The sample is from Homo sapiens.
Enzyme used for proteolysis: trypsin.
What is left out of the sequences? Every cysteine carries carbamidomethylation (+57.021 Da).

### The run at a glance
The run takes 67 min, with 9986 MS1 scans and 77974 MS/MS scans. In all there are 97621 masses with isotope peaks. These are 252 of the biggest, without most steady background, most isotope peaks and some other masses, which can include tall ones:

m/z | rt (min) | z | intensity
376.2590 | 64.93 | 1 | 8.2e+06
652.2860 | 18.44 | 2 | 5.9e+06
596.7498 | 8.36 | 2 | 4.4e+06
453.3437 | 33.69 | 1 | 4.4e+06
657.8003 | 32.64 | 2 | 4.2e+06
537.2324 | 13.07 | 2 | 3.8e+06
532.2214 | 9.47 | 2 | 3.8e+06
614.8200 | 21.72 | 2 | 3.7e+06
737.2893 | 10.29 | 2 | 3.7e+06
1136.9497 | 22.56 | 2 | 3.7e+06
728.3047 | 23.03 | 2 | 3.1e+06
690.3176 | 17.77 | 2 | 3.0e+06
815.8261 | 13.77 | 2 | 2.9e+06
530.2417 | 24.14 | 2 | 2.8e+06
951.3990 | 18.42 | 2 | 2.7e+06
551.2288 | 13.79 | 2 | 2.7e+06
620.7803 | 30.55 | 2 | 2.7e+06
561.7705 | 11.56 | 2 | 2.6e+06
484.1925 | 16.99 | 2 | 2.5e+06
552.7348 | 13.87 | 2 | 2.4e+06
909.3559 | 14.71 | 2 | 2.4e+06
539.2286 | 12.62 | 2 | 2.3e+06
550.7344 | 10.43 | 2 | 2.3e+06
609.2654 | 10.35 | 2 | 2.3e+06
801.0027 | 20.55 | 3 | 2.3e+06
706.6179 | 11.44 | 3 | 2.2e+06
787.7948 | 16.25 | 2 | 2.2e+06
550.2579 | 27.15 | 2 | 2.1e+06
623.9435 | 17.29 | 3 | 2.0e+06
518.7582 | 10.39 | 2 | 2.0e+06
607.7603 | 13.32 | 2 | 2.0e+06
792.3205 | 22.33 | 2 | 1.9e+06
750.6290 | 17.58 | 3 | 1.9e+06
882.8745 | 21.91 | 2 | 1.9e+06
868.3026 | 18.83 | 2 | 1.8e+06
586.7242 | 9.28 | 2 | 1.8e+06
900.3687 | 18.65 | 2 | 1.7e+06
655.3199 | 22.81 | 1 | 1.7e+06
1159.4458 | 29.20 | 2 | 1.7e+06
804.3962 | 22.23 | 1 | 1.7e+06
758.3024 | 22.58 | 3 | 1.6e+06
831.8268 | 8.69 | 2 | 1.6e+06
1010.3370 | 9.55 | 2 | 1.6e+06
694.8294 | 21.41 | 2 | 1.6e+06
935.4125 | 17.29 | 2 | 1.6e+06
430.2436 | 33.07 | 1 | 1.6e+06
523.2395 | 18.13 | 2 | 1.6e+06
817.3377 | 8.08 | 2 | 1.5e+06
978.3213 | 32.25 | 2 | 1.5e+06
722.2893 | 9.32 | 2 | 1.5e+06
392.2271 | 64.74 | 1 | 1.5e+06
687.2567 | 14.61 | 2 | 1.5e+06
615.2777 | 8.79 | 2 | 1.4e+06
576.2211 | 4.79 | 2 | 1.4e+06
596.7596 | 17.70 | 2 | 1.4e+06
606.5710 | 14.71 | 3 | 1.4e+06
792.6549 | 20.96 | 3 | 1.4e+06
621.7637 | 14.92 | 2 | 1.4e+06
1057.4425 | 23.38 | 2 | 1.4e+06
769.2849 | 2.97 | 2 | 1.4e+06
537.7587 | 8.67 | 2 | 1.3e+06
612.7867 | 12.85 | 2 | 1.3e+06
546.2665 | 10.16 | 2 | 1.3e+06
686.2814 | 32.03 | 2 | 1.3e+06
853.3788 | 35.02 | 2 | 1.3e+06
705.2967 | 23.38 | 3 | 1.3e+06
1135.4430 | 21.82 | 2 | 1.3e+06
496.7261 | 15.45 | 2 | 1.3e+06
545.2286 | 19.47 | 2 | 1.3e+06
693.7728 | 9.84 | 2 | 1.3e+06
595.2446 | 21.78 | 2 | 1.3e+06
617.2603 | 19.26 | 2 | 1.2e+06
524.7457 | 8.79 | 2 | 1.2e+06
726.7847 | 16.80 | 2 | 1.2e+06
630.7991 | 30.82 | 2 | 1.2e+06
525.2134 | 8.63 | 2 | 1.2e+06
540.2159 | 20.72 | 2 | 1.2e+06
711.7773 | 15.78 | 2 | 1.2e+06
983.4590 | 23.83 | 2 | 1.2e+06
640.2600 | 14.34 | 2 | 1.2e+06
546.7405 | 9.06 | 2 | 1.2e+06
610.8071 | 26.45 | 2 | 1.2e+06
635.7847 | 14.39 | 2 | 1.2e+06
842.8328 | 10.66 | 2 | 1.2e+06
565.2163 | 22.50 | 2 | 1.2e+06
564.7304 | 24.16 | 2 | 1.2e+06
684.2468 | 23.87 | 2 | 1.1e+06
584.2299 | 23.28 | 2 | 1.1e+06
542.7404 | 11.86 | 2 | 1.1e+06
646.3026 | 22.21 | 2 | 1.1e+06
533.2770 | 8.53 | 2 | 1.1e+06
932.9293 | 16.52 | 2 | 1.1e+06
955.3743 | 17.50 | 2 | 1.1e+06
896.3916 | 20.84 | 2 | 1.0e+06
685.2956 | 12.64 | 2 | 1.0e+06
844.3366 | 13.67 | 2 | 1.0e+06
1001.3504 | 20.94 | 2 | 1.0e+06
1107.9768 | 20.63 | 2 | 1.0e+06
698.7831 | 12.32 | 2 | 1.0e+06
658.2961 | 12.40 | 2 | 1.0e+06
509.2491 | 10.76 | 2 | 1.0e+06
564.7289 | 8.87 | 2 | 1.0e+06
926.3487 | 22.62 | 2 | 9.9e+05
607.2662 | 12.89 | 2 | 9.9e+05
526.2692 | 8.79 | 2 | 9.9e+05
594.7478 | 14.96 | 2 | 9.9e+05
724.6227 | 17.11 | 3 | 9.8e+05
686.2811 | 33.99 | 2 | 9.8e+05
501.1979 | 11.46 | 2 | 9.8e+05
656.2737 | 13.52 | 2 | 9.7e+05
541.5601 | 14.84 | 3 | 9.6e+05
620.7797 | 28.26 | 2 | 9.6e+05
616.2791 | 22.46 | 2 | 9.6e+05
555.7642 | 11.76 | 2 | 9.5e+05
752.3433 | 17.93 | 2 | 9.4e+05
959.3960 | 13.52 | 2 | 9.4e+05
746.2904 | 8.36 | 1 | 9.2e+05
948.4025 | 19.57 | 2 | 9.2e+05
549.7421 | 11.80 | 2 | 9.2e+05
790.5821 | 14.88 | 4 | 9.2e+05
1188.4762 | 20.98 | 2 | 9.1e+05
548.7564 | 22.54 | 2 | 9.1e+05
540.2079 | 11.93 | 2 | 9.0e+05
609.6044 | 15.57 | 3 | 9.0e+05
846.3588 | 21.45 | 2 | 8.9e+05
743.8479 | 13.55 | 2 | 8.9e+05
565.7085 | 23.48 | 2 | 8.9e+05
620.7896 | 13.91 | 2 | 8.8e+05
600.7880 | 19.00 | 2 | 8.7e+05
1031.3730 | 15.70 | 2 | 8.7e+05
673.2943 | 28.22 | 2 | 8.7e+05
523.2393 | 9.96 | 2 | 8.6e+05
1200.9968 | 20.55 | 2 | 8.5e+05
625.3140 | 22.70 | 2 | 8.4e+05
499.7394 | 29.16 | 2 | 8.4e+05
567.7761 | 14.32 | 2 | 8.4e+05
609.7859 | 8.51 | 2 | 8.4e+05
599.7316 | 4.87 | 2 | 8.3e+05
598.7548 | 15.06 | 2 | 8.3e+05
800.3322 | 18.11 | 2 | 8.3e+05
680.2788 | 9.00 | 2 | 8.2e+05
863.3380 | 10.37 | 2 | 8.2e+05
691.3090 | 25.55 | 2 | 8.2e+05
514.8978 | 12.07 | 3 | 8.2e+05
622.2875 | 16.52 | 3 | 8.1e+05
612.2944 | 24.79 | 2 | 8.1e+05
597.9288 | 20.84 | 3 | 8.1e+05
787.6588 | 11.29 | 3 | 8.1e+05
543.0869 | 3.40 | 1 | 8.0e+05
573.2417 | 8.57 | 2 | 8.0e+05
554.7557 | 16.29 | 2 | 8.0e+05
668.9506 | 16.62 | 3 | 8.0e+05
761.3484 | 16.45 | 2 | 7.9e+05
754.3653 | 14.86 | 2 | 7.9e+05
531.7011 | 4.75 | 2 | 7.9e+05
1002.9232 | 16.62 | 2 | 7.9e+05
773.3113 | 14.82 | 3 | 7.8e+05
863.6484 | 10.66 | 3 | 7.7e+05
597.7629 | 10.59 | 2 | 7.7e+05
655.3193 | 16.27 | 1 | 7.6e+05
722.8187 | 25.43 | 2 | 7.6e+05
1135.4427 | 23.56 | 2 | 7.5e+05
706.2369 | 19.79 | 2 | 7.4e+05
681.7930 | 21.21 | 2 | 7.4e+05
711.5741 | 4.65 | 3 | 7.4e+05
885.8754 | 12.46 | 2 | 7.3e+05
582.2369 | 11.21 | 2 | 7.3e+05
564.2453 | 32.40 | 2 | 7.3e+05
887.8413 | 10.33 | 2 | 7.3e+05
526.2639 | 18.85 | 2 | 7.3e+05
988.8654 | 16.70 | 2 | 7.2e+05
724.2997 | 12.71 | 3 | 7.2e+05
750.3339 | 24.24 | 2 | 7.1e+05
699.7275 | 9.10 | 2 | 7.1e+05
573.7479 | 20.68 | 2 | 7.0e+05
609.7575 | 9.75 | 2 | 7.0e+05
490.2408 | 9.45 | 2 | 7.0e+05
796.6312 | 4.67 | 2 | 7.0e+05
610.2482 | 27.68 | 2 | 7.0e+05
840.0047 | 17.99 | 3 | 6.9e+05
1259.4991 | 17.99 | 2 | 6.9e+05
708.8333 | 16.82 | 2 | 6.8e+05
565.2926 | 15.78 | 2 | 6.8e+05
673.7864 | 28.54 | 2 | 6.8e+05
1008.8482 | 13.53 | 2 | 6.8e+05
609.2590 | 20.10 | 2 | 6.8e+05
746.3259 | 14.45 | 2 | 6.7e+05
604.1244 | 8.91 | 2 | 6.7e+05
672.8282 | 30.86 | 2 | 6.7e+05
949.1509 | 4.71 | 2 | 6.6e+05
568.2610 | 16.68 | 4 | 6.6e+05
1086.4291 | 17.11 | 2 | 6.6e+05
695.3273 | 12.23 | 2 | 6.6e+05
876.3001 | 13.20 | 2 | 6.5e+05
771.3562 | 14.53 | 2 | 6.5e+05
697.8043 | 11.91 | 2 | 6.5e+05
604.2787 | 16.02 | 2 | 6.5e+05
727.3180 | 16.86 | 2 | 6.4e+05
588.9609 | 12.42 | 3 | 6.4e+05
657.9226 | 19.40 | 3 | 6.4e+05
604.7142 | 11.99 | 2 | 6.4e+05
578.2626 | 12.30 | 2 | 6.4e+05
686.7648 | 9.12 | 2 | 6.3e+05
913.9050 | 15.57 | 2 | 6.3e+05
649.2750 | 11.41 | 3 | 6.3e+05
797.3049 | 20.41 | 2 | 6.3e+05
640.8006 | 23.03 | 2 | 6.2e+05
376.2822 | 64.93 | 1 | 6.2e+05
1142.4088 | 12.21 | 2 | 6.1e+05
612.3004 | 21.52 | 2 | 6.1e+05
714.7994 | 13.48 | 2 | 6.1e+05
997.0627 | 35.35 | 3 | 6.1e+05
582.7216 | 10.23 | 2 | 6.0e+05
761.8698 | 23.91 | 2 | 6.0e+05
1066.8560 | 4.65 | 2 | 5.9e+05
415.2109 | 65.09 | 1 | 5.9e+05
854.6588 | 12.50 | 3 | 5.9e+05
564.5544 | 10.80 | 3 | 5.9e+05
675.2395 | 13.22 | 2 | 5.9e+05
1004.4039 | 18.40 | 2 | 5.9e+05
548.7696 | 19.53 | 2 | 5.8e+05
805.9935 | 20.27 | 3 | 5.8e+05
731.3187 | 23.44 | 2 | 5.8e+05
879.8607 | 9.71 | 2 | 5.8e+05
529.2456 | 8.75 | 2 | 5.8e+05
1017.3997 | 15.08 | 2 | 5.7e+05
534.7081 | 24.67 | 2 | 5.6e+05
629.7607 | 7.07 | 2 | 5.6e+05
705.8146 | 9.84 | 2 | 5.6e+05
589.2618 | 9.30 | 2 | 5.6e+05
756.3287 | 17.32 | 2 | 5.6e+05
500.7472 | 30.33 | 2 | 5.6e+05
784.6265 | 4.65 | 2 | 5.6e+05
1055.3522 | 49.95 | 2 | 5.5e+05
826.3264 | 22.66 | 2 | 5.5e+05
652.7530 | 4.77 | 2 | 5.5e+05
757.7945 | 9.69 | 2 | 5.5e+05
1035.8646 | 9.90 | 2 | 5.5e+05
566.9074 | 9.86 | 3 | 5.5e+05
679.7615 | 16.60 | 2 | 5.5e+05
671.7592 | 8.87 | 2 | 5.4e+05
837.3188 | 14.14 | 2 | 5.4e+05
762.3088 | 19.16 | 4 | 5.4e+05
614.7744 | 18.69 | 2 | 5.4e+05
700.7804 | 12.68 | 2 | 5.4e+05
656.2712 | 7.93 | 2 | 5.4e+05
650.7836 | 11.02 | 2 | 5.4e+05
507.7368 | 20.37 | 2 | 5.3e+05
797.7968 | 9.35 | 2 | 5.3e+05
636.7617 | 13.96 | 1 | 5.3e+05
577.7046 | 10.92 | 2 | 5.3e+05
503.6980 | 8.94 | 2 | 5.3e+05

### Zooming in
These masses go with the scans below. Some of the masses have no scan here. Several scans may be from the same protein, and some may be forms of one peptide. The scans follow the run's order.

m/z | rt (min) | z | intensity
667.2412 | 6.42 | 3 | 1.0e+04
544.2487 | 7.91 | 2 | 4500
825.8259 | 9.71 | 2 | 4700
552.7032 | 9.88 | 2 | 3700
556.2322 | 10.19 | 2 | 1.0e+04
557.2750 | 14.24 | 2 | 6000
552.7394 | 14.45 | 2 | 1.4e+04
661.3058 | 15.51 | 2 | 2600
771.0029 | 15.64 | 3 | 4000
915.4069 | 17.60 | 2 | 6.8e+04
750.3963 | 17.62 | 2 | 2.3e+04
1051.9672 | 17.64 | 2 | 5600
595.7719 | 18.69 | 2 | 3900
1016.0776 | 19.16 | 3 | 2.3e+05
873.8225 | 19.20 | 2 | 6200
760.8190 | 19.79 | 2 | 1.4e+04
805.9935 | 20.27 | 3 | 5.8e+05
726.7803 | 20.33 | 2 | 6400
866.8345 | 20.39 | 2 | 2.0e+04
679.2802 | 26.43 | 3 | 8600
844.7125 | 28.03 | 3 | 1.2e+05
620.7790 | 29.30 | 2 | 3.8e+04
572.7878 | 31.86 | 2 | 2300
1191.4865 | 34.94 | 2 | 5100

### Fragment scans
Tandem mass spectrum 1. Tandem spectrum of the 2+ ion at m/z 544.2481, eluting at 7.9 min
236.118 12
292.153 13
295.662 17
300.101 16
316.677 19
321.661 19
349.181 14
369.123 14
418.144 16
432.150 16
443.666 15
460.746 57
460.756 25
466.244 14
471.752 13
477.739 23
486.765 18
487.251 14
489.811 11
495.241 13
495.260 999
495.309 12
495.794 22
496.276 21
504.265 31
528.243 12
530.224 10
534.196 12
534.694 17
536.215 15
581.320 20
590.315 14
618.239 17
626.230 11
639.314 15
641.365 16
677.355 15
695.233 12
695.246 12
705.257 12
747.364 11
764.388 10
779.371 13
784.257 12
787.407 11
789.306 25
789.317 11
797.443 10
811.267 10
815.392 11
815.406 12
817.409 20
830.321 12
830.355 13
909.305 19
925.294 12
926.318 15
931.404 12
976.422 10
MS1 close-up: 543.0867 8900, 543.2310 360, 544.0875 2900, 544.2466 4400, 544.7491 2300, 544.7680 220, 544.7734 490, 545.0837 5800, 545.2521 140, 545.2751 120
Proposed peptide: S(ph)RSSQLSSR, almost certain
Annotated peaks:
349.181  y3
590.315  y5
295.662  y5^2
677.355  y6
764.388  y7
460.746  y8^2
626.230  b5
747.364  y7-NH3
528.243  b5-H3PO4
815.406  b8-H3PO4
495.260  p-H3PO4^2

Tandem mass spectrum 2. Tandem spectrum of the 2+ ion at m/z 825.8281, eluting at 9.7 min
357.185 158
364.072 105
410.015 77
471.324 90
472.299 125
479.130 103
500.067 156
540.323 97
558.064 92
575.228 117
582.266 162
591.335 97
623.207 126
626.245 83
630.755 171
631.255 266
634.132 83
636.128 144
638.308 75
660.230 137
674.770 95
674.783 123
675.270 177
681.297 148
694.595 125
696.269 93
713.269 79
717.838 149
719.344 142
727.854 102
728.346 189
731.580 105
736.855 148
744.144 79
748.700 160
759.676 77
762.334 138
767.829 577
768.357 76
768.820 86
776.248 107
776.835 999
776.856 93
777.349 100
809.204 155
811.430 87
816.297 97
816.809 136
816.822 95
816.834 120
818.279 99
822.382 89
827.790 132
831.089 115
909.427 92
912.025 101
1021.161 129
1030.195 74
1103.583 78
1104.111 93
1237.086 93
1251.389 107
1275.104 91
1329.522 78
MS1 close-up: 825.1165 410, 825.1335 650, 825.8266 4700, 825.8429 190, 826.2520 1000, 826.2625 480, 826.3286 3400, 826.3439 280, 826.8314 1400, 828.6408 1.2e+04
Proposed peptide: SSESPSS(ph)SPSS(ph)PARK, more likely than not; SSESPS(ph)SSPSS(ph)PARK, less likely; SSESPSSS(ph)PSS(ph)PARK, less likely
Same sequence; the site is what is uncertain.
Annotated peaks for the leading candidate:
638.308  y5
822.382  y7
909.427  y8
630.755  y11^2
575.228  b6
540.323  y5-H3PO4
811.430  y8-H3PO4
1329.522  y12-H2O
776.835  p-H3PO4^2
816.822  p-H2O^2
623.207  int(PSS(ph)SPS)

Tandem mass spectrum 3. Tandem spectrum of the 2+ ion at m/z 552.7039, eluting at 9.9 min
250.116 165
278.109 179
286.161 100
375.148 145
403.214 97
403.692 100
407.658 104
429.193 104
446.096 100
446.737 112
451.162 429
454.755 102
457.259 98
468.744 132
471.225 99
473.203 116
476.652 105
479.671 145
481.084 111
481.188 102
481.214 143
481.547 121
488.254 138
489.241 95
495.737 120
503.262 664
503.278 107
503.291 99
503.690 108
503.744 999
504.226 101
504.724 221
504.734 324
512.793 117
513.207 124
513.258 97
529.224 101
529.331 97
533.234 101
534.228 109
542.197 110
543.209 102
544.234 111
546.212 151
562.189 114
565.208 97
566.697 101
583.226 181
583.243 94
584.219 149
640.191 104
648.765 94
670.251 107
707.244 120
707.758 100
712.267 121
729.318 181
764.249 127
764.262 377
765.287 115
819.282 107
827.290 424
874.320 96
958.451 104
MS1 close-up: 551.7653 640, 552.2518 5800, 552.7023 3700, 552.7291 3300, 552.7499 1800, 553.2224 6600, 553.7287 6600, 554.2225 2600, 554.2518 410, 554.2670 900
Proposed peptide: NYDESGS(ph)PR, more likely than not; NYDES(ph)GSPR, less likely
Same sequence; the site is what is uncertain.
Annotated peaks for the leading candidate:
583.226  y5
712.267  y6
827.290  y7
278.109  b2
565.208  y5-H2O
729.318  y7-H3PO4
250.116  a2

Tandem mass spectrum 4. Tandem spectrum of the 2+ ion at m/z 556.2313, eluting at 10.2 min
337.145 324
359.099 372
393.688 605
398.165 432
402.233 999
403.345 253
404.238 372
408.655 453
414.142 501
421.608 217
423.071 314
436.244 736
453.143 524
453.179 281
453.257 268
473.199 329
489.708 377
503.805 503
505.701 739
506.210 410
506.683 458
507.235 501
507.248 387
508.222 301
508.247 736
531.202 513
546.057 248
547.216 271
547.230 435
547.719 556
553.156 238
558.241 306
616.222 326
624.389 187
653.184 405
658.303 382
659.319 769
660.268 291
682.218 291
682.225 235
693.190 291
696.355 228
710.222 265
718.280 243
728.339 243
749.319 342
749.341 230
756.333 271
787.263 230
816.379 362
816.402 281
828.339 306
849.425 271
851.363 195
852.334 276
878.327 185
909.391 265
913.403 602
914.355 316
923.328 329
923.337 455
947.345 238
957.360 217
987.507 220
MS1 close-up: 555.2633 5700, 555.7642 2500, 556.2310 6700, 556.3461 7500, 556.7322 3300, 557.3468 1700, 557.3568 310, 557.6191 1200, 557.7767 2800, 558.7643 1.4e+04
Proposed peptide: TPSS(ph)PCPASK, more likely than not; T(ph)PSSPCPASK, less likely
Same sequence; the site is what is uncertain.
Annotated peaks for the leading candidate:
402.233  y4
659.319  y6
505.701  y9^2
453.143  b4
710.222  b6
878.327  b8
728.339  y7-H3PO4
947.345  b9-H2O
682.225  a6
507.235  p-H3PO4^2
547.230  p-H2O^2
547.719  p-NH3^2

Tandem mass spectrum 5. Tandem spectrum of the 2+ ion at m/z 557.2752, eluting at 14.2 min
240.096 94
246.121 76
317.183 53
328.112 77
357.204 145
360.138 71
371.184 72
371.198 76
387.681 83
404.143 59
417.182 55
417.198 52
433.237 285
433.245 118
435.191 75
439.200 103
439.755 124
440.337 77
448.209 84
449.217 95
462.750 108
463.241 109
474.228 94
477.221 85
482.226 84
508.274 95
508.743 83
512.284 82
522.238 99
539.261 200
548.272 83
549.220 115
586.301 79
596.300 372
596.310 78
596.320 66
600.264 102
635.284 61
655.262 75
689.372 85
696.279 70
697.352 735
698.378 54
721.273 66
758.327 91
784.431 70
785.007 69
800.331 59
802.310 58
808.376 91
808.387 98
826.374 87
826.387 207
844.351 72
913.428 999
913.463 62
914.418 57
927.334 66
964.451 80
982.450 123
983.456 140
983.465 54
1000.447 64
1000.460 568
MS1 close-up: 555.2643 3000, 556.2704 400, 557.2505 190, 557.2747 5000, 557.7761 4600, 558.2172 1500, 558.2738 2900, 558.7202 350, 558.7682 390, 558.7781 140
Proposed peptide: LSSETYSQAK, almost certain
Annotated peaks:
433.237  y4
596.300  y5
697.352  y6
826.387  y7
913.428  y8
1000.460  y9
417.198  b4
808.387  y7-H2O
448.209  y8-H2O^2
982.450  y9-H2O
548.272  p-H2O^2
983.456  y9-H2O 13C

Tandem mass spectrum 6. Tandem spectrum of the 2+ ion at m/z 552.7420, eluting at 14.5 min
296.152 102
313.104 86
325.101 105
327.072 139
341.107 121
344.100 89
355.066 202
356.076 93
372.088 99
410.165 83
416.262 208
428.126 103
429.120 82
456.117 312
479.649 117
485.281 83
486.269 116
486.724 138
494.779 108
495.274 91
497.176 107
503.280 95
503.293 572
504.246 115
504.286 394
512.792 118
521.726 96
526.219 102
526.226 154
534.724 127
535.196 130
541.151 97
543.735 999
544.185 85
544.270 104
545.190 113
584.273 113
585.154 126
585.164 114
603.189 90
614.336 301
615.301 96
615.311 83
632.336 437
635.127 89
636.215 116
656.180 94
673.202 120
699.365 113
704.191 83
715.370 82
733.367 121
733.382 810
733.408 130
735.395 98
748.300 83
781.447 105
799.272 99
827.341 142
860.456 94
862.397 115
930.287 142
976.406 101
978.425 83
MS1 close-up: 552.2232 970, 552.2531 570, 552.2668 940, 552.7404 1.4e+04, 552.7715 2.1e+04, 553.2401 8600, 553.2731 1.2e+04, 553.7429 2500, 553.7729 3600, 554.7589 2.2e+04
Proposed peptide: QY(ph)TESQLR, almost certain
Annotated peaks:
416.262  y3
503.293  y4
632.336  y5
733.382  y6
976.406  y7
485.281  y4-H2O
486.269  y4-NH3
615.311  y5-NH3
715.370  y6-H2O
355.066  b2-NH3
456.117  b3-NH3
585.164  b4-NH3
799.272  b6-H2O
344.100  a2
543.735  p-H2O^2

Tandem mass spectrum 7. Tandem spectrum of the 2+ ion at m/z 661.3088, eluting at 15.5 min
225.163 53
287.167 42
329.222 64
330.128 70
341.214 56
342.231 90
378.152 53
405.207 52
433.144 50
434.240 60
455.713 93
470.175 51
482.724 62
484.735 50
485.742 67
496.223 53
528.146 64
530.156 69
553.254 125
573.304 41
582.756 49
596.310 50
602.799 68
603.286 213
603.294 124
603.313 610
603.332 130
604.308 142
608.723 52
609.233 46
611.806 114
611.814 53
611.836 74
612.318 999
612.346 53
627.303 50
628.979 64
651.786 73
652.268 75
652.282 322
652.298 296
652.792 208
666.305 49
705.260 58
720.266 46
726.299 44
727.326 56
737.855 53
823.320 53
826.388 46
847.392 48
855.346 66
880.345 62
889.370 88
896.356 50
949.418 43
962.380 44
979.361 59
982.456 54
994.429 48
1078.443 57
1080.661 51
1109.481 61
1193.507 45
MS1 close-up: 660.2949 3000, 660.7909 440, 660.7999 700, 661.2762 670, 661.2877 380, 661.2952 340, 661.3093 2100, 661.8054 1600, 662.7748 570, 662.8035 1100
Proposed peptide: KLSS(ph)ETYSQAK, more likely than not; KLS(ph)SETYSQAK, less likely
Same sequence; the site is what is uncertain.
Annotated peaks for the leading candidate:
596.310  y5
826.388  y7
1193.507  y10
329.222  b3
496.223  b4
726.299  b6
889.370  b7
982.456  y9-H3PO4
225.163  b2-NH3
612.318  p-H3PO4^2
652.298  p-H2O^2
652.792  p-NH3^2

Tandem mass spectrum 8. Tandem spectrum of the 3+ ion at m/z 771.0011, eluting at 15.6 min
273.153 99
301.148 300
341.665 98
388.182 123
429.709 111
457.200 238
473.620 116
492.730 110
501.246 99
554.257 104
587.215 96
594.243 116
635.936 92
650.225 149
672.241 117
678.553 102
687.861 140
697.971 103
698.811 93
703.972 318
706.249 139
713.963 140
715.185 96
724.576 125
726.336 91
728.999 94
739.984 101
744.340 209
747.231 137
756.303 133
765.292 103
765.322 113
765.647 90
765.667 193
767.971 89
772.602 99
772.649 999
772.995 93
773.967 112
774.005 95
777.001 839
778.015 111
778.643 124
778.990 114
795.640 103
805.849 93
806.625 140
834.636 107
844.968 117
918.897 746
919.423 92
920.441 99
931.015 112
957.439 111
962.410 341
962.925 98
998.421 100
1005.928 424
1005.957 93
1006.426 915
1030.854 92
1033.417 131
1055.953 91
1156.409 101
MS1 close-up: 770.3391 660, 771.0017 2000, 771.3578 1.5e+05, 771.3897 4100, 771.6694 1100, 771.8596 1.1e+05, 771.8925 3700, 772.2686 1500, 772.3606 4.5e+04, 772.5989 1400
Proposed peptide: SNVSSPAT(ph)PTASSSSSTT(ph)PTRK, less likely; SNVSSPAT(ph)PTASSSSS(ph)TTPTRK, less likely; SNVSSPAT(ph)PTASSSS(ph)STTPTRK, less likely; SNVSSPATPTASSS(ph)SSTT(ph)PTRK, less likely
Same sequence; the site is what is uncertain.
Annotated peaks for the leading candidate:
341.665  y5^2
957.439  y8
744.340  y14^2
918.897  y17^2
962.410  y18^2
1005.928  y19^2
703.972  y20^3
301.148  b3
388.182  b4
457.200  b5-H2O
554.257  b6-H2O
726.336  b8-H3PO4
273.153  a3
765.322  p-NH3^3
1006.426  y19^2 13C

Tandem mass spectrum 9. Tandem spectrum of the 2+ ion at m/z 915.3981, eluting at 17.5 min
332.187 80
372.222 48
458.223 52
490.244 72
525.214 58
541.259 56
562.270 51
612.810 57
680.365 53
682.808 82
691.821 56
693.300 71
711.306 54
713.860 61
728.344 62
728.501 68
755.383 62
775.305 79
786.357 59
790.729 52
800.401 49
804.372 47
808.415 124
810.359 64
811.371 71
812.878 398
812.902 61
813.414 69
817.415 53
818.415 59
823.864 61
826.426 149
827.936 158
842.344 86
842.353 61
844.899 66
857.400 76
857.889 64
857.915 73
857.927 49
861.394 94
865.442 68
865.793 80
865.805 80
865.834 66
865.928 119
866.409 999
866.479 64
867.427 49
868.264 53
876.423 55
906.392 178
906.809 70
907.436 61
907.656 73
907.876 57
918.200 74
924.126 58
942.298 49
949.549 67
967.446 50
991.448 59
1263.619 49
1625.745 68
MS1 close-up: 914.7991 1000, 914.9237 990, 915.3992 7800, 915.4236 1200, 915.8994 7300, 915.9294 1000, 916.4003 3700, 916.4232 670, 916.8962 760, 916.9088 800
Proposed peptide: LNAS(ph)PAAREEATS(ph)PGAK, more likely than not; LNAS(ph)PAAREEAT(ph)SPGAK, less likely
Same sequence; the site is what is uncertain.
Annotated peaks for the leading candidate:
372.222  y4
711.306  y7
682.808  y13^2
861.394  b8
842.344  b16^2
693.300  y7-H2O
866.409  p-H3PO4^2
906.392  p-H2O^2

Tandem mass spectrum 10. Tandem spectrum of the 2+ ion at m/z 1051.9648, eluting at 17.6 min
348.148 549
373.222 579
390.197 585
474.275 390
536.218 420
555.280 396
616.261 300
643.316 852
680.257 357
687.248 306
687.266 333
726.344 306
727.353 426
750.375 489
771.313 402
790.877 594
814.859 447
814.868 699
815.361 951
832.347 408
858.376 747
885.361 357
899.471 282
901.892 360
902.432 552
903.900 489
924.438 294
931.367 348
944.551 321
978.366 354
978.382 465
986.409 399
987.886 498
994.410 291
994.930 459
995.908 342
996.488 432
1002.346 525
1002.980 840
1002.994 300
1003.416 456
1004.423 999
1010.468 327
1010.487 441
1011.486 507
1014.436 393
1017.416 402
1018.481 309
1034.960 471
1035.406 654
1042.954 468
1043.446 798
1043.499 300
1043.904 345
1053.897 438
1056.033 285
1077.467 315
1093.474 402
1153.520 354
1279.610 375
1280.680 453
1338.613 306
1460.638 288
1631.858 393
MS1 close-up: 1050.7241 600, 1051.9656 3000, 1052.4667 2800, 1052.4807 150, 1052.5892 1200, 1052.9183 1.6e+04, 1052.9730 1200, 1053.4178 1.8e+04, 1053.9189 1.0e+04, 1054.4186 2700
Proposed peptide: SNVSSPAT(ph)PTASSSSSTTPTR, highly likely; SNVSSPATPTASSSS(ph)STTPTR, less likely
Same sequence; the site is what is uncertain.
Annotated peaks for the leading candidate:
373.222  y3
474.275  y4
1010.468  y10
1279.610  y13
1460.638  y14
814.859  y16^2
858.376  y17^2
901.892  y18^2
643.316  b7
1093.474  b11
902.432  y19-H3PO4^2
726.344  b8-H3PO4
924.438  b10-H3PO4
1004.423  b10-H2O
1002.980  p-H3PO4^2
1042.954  p-H2O^2
1043.446  p-NH3^2

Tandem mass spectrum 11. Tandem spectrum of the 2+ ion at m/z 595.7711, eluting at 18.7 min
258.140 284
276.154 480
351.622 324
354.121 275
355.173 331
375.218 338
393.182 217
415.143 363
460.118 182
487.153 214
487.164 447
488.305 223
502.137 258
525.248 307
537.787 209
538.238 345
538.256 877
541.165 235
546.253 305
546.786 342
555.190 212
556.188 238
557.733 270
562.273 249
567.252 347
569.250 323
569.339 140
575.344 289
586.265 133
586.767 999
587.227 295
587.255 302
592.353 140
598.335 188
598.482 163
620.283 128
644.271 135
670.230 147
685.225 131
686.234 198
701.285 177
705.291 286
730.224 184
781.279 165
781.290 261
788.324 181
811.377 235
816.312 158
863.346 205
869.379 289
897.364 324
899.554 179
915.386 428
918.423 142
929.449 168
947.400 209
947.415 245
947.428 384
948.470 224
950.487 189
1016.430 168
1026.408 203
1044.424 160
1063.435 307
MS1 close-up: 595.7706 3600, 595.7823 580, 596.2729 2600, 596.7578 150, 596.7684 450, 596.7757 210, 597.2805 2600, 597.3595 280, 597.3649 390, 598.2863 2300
Proposed peptide: DKY(ph)ESLVEK, almost certain
Annotated peaks:
276.154  y2
375.218  y3
488.305  y4
575.344  y5
947.415  y7
538.256  y8^2
487.164  b3
816.312  b6
915.386  b7
1044.424  b8
258.140  y2-H2O
685.225  b5-H2O
897.364  b7-H2O
1026.408  b8-H2O
788.324  a6
1016.430  a8
546.786  p-H3PO4^2
586.767  p-H2O^2
587.255  p-NH3^2

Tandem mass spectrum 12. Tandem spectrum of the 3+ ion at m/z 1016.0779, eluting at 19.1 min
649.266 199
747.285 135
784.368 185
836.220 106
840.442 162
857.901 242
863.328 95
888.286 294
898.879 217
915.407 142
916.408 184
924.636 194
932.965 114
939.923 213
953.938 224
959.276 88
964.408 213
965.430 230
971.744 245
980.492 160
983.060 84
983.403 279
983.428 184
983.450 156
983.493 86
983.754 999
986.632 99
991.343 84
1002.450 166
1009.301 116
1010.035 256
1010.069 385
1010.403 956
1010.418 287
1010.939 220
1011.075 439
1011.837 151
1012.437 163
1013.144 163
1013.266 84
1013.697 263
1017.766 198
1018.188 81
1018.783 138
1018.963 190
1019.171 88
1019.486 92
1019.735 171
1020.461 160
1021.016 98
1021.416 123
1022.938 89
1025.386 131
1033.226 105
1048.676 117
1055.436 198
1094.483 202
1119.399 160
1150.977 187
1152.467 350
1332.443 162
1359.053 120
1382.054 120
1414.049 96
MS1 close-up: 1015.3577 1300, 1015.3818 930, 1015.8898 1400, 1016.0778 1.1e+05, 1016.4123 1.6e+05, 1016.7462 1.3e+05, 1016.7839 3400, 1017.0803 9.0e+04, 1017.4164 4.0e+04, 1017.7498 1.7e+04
Proposed peptide: EEEDKDDEEKPKIEDVGSDEEDDS(ph)GK, less likely; EEEDKDDEEKPKIEDVGS(ph)DEEDDSGK, less likely
Same sequence; the site is what is uncertain.
Annotated peaks for the leading candidate:
1332.443  y12
964.408  y17^2
1150.977  y20^2
1119.399  b9
857.901  b14^2
915.407  b15^2
1094.483  b19^2
784.368  b13-H2O^2
983.403  p-H3PO4^3
1010.069  p-H2O^3
1010.403  p-NH3^3

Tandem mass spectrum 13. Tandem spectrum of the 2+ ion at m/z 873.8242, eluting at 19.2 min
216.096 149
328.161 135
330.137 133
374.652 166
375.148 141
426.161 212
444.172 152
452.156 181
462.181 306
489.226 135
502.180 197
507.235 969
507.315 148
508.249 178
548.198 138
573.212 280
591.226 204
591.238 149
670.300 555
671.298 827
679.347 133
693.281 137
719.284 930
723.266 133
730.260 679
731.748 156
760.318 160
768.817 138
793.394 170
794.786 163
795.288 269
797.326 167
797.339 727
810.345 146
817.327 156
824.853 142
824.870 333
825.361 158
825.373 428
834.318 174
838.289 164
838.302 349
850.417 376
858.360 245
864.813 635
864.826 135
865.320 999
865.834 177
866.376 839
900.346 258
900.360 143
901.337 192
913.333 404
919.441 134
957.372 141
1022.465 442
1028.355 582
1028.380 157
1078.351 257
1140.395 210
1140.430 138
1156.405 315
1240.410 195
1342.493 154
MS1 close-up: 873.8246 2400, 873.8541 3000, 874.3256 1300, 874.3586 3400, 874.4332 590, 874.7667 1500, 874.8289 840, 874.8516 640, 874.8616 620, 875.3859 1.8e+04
Proposed peptide: ASESSEQDY(ph)YSNMR, highly likely
Annotated peaks:
507.235  y4
670.300  y5
913.333  y6
1028.355  y7
1156.405  y8
730.260  y11^2
794.786  y12^2
838.302  y13^2
375.148  b4
462.181  b5
591.226  b6
719.284  b7
834.318  b8
1240.410  b10
489.226  y4-H2O
444.172  b5-H2O
573.212  b6-H2O
864.813  p-H2O^2
865.320  p-NH3^2
795.288  y12^2 13C

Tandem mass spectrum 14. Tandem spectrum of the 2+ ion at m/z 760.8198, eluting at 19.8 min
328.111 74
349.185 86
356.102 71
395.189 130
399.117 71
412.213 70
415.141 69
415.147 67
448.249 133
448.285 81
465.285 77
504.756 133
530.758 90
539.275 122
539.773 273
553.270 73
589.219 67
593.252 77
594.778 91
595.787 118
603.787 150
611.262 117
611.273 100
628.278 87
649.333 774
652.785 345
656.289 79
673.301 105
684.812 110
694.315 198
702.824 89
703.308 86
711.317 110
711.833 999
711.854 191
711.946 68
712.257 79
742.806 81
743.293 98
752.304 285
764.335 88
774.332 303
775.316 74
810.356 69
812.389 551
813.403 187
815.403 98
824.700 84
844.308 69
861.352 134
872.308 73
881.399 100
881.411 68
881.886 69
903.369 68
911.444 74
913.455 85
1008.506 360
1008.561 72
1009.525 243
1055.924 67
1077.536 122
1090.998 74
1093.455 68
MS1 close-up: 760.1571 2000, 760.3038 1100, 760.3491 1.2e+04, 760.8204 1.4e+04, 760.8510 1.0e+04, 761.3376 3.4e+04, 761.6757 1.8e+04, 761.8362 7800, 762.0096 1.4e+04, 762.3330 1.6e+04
Proposed peptide: SEES(ph)PVYSNSSVR, almost certain
Annotated peaks:
448.249  y4
649.333  y6
812.389  y7
911.444  y8
1008.506  y9
504.756  y9^2
652.785  y11^2
872.308  b7
1077.536  y10-H3PO4
539.275  y10-H3PO4^2
603.787  y11-H3PO4^2
328.111  b3-H2O
415.147  b4-H3PO4
611.262  b6-H3PO4
774.332  b7-H3PO4
861.352  b8-H3PO4
844.308  a7
711.833  p-H3PO4^2
752.304  p-NH3^2

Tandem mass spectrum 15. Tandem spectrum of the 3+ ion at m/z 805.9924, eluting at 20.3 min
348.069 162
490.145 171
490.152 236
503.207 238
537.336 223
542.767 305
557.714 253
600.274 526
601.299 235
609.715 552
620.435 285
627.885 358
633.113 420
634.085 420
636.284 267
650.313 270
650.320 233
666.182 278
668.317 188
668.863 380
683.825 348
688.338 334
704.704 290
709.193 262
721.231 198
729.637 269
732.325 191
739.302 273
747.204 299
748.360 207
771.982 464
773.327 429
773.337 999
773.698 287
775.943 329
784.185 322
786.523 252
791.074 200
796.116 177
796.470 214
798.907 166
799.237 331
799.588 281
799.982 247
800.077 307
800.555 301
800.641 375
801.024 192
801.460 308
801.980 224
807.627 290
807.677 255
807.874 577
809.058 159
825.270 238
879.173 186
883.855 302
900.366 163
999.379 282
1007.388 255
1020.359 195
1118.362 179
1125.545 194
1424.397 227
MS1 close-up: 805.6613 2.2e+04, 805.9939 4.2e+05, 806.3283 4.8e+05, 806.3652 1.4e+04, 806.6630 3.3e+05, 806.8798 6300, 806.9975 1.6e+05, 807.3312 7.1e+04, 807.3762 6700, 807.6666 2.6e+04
Proposed peptide: DDEEKPKIEDVGSDEEDDS(ph)GK, about even; DDEEKPKIEDVGS(ph)DEEDDSGK, about even
Same sequence; the site is what is uncertain.
Annotated peaks for the leading candidate:
1118.362  y10
900.366  y16^2
542.767  b9^2
600.274  b10^2
503.207  y5-H3PO4
1020.359  y10-H3PO4
773.327  p-H3PO4^3
799.982  p-H2O^3

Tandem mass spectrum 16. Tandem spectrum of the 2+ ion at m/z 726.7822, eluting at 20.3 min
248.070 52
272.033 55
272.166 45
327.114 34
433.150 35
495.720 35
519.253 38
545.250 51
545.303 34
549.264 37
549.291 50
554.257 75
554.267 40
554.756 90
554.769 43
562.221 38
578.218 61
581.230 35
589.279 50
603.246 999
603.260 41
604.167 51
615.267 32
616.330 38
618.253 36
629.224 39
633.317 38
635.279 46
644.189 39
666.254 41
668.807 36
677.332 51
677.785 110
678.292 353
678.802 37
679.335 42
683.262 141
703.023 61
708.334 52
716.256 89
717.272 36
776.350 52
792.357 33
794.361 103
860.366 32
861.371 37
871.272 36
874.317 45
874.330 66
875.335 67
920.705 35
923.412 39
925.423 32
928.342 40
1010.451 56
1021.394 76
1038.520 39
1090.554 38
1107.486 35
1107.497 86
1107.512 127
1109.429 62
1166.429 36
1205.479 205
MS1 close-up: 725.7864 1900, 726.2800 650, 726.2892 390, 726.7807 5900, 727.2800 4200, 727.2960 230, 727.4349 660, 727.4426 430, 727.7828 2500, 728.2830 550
Proposed peptide: SCPSFSAS(ph)SEGTR, about even; SCPSFSASS(ph)EGTR, less likely; SCPSFSASSEGT(ph)R, less likely
Same sequence; the site is what is uncertain.
Annotated peaks for the leading candidate:
549.264  y5
716.256  y6
874.330  y8
1021.394  y9
1205.479  y11
603.246  y11^2
683.262  y12^2
248.070  b2
666.254  b6
776.350  y8-H3PO4
923.412  y9-H3PO4
1010.451  y10-H3PO4
1107.512  y11-H3PO4
554.257  y11-H3PO4^2
327.114  b3-H2O
677.785  p-H3PO4^2
554.756  y11-H3PO4^2 13C
875.335  y8 13C

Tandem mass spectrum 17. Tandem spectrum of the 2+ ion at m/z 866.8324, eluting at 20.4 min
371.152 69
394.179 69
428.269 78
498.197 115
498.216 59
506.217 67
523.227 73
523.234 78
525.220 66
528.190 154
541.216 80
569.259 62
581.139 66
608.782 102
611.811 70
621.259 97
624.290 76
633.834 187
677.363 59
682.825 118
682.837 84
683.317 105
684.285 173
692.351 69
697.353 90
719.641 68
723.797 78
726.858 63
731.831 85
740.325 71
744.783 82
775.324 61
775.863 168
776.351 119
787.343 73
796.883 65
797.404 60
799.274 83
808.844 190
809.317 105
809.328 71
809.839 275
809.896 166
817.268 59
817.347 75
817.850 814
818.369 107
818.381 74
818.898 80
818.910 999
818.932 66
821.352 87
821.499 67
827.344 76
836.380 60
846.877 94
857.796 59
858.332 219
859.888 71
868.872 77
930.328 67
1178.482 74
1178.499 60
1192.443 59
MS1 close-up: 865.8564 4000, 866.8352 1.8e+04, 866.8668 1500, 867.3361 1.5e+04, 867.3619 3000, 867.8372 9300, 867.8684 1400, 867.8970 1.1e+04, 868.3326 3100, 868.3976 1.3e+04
Proposed peptide: DGDMHS(ph)SSLTVECSK, about even; DGDMHSS(ph)SLTVECSK, less likely; DGDMHSSS(ph)LTVECSK, less likely; DGDMHSSSLT(ph)VECSK, less likely
Same sequence; the site is what is uncertain.
Annotated peaks for the leading candidate:
394.179  y3
523.227  y4
809.317  y14^2
608.782  y11-H3PO4^2
731.831  y13-H3PO4^2
799.274  b8-H3PO4
1192.443  b11-H2O
621.259  b12-H3PO4^2
744.783  b14-H3PO4^2
817.850  p-H3PO4^2
858.332  p-NH3^2

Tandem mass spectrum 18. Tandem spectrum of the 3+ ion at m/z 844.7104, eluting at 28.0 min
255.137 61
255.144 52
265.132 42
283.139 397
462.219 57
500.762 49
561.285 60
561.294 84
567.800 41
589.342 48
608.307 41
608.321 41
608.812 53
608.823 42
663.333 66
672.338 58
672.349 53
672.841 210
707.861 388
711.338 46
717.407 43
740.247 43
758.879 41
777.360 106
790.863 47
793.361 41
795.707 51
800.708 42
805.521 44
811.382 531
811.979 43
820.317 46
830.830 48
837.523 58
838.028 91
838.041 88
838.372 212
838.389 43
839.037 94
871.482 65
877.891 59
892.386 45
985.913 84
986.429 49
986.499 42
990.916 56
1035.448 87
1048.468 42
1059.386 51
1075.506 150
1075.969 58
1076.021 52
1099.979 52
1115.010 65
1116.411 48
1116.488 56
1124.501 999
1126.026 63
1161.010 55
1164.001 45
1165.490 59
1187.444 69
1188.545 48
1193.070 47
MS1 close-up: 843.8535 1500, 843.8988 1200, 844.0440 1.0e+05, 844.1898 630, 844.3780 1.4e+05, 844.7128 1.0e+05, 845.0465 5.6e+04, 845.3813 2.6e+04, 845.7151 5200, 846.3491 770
Proposed peptide: unknown

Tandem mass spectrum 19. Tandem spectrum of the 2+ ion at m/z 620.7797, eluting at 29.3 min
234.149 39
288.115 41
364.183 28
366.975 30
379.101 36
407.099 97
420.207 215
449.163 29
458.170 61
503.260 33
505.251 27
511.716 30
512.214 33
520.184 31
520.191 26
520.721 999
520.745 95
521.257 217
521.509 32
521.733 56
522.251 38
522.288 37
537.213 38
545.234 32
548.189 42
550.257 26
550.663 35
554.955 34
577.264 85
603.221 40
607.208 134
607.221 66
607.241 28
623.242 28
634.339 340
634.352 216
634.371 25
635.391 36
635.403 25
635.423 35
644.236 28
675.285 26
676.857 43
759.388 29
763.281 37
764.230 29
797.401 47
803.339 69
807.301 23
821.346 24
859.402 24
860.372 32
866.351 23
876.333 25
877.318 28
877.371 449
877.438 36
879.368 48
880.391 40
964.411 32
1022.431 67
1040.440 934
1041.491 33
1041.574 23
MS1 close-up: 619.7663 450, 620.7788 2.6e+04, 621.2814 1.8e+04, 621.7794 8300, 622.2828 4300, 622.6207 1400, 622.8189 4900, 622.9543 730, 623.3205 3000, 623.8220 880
Proposed peptide: SIYY(ph)ITGESK, almost certain
Annotated peaks:
234.149  y2
420.207  y4
521.257  y5
634.339  y6
877.371  y7
1040.440  y8
520.721  y8^2
577.264  y9^2
364.183  b3
607.221  b4
821.346  b6
1022.431  y8-H2O
511.716  y8-H2O^2
512.214  y8-NH3^2
803.339  b6-H2O
860.372  b7-H2O
407.099  int(YY(ph))
458.170  int(Y(ph)IT)
520.184  int(IYY(ph))

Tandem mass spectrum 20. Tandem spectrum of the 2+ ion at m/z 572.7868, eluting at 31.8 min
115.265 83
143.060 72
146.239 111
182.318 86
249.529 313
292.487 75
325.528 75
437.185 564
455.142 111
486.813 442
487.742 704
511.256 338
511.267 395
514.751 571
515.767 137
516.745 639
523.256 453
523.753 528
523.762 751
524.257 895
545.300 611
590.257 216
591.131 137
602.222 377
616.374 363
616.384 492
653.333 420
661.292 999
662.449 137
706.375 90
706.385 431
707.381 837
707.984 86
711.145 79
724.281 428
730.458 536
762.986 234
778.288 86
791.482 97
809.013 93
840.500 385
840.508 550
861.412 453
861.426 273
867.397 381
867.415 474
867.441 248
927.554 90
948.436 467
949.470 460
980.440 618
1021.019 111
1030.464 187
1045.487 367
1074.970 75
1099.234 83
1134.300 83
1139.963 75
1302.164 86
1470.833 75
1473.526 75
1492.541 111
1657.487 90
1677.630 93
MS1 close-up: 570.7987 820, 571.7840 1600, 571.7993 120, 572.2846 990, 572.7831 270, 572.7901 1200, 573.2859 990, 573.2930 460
Proposed peptide: VPSSLAY(ph)SLK, almost certain
Annotated peaks:
590.257  y4
661.292  y5
861.412  y7
948.436  y8
1045.487  y9
523.256  y9^2
980.440  b9-H2O
523.753  y9^2 13C

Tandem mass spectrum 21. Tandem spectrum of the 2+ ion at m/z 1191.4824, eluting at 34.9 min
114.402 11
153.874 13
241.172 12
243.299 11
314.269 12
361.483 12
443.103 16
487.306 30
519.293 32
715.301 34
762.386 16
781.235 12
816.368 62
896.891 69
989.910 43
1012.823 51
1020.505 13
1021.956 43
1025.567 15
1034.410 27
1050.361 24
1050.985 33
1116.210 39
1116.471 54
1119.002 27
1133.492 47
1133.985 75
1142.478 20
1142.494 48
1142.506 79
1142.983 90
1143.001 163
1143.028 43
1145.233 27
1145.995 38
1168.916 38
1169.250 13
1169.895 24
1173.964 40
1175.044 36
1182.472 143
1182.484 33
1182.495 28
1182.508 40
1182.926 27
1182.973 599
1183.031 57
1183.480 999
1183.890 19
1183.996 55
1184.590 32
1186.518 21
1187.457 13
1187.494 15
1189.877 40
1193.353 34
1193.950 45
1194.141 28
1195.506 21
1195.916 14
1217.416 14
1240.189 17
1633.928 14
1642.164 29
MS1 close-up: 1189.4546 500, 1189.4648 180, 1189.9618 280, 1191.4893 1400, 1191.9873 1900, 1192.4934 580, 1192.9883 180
Proposed peptide: QDKPMDTS(ph)VLS(ph)EEGGEPFQK, more likely than not; QDKPMDT(ph)SVLS(ph)EEGGEPFQK, less likely
Same sequence; the site is what is uncertain.
Annotated peaks for the leading candidate:
519.293  y4
762.386  y7
1187.457  y10
715.301  b6
816.368  b7
1195.506  b10
1142.494  p-H3PO4^2
1182.484  p-H2O^2
1182.973  p-NH3^2
1183.480  p-NH3^2 13C

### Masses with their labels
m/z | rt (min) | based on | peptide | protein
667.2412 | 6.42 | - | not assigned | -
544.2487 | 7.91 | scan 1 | S(ph)RSSQLSSR | INCENP
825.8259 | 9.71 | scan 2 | SSESPSS(ph)SPSS(ph)PARK (site uncertain) | DOP1B
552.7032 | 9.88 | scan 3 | NYDESGS(ph)PR (site uncertain) | COPS2
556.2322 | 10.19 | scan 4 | TPSS(ph)PCPASK (site uncertain) | INCENP
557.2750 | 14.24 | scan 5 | LSSETYSQAK | NSUN2
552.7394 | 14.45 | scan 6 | QY(ph)TESQLR | TP53BP1
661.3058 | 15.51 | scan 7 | KLSS(ph)ETYSQAK (site uncertain) | NSUN2
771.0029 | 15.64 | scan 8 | SNVSSPAT(ph)PTASSSSSTT(ph)PTRK (only a guess) | TP53BP1, if the peptide is right
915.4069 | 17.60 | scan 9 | LNAS(ph)PAAREEATS(ph)PGAK (site uncertain) | TCF20
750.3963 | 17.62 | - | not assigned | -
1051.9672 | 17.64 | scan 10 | SNVSSPAT(ph)PTASSSSSTTPTR (site uncertain) | TP53BP1
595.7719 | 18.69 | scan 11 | DKY(ph)ESLVEK | DCK
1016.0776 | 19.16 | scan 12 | EEEDKDDEEKPKIEDVGSDEEDDS(ph)GK (only a guess) | HSP90AB1, if the peptide is right
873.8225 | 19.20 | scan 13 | ASESSEQDY(ph)YSNMR | RBM45
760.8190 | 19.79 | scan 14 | SEES(ph)PVYSNSSVR | CENPC
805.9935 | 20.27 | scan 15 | DDEEKPKIEDVGSDEEDDS(ph)GK (site uncertain) | HSP90AB1 (or a close relative)
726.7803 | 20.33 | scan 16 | SCPSFSAS(ph)SEGTR (site uncertain) | DCK
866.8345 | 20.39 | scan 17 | DGDMHS(ph)SSLTVECSK (site uncertain) | TP53BP1
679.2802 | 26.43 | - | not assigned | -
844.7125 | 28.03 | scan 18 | not assigned | -
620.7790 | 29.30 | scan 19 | SIYY(ph)ITGESK | HSP90AB1 (or a close relative)
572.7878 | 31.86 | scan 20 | VPSSLAY(ph)SLK | INCENP
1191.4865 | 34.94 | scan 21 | QDKPMDTS(ph)VLS(ph)EEGGEPFQK (site uncertain) | TP53BP1

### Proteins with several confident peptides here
- Scans 1, 4 and 20: 3 peptides of Inner centromere protein (INCENP, Q9NQS7). These scans cover residues 91-99, 478-487 and 907-916 of its 918 residues.
- Scans 5 and 7: 2 peptides of RNA cytosine C(5)-methyltransferase NSUN2 (NSUN2, Q08J23). These scans cover residues 640-650 of its 767 residues.
- Scans 6, 10, 17 and 21: 4 peptides of TP53-binding protein 1 (TP53BP1, Q12888). These scans cover residues 388-407, 477-491, 1631-1651 and 1774-1781 of its 1972 residues. Scan 8 may belong here too.
- Scans 11 and 16: 2 peptides of Deoxycytidine kinase (DCK, P27707). These scans cover residues 8-20 and 244-252 of its 260 residues.
- Scans 15 and 19: 2 peptides of Heat shock protein HSP 90-beta (HSP90AB1, P08238). These scans cover residues 243-263 and 482-491 of its 724 residues. Each could also come from a close relative. Scan 12 may belong here too.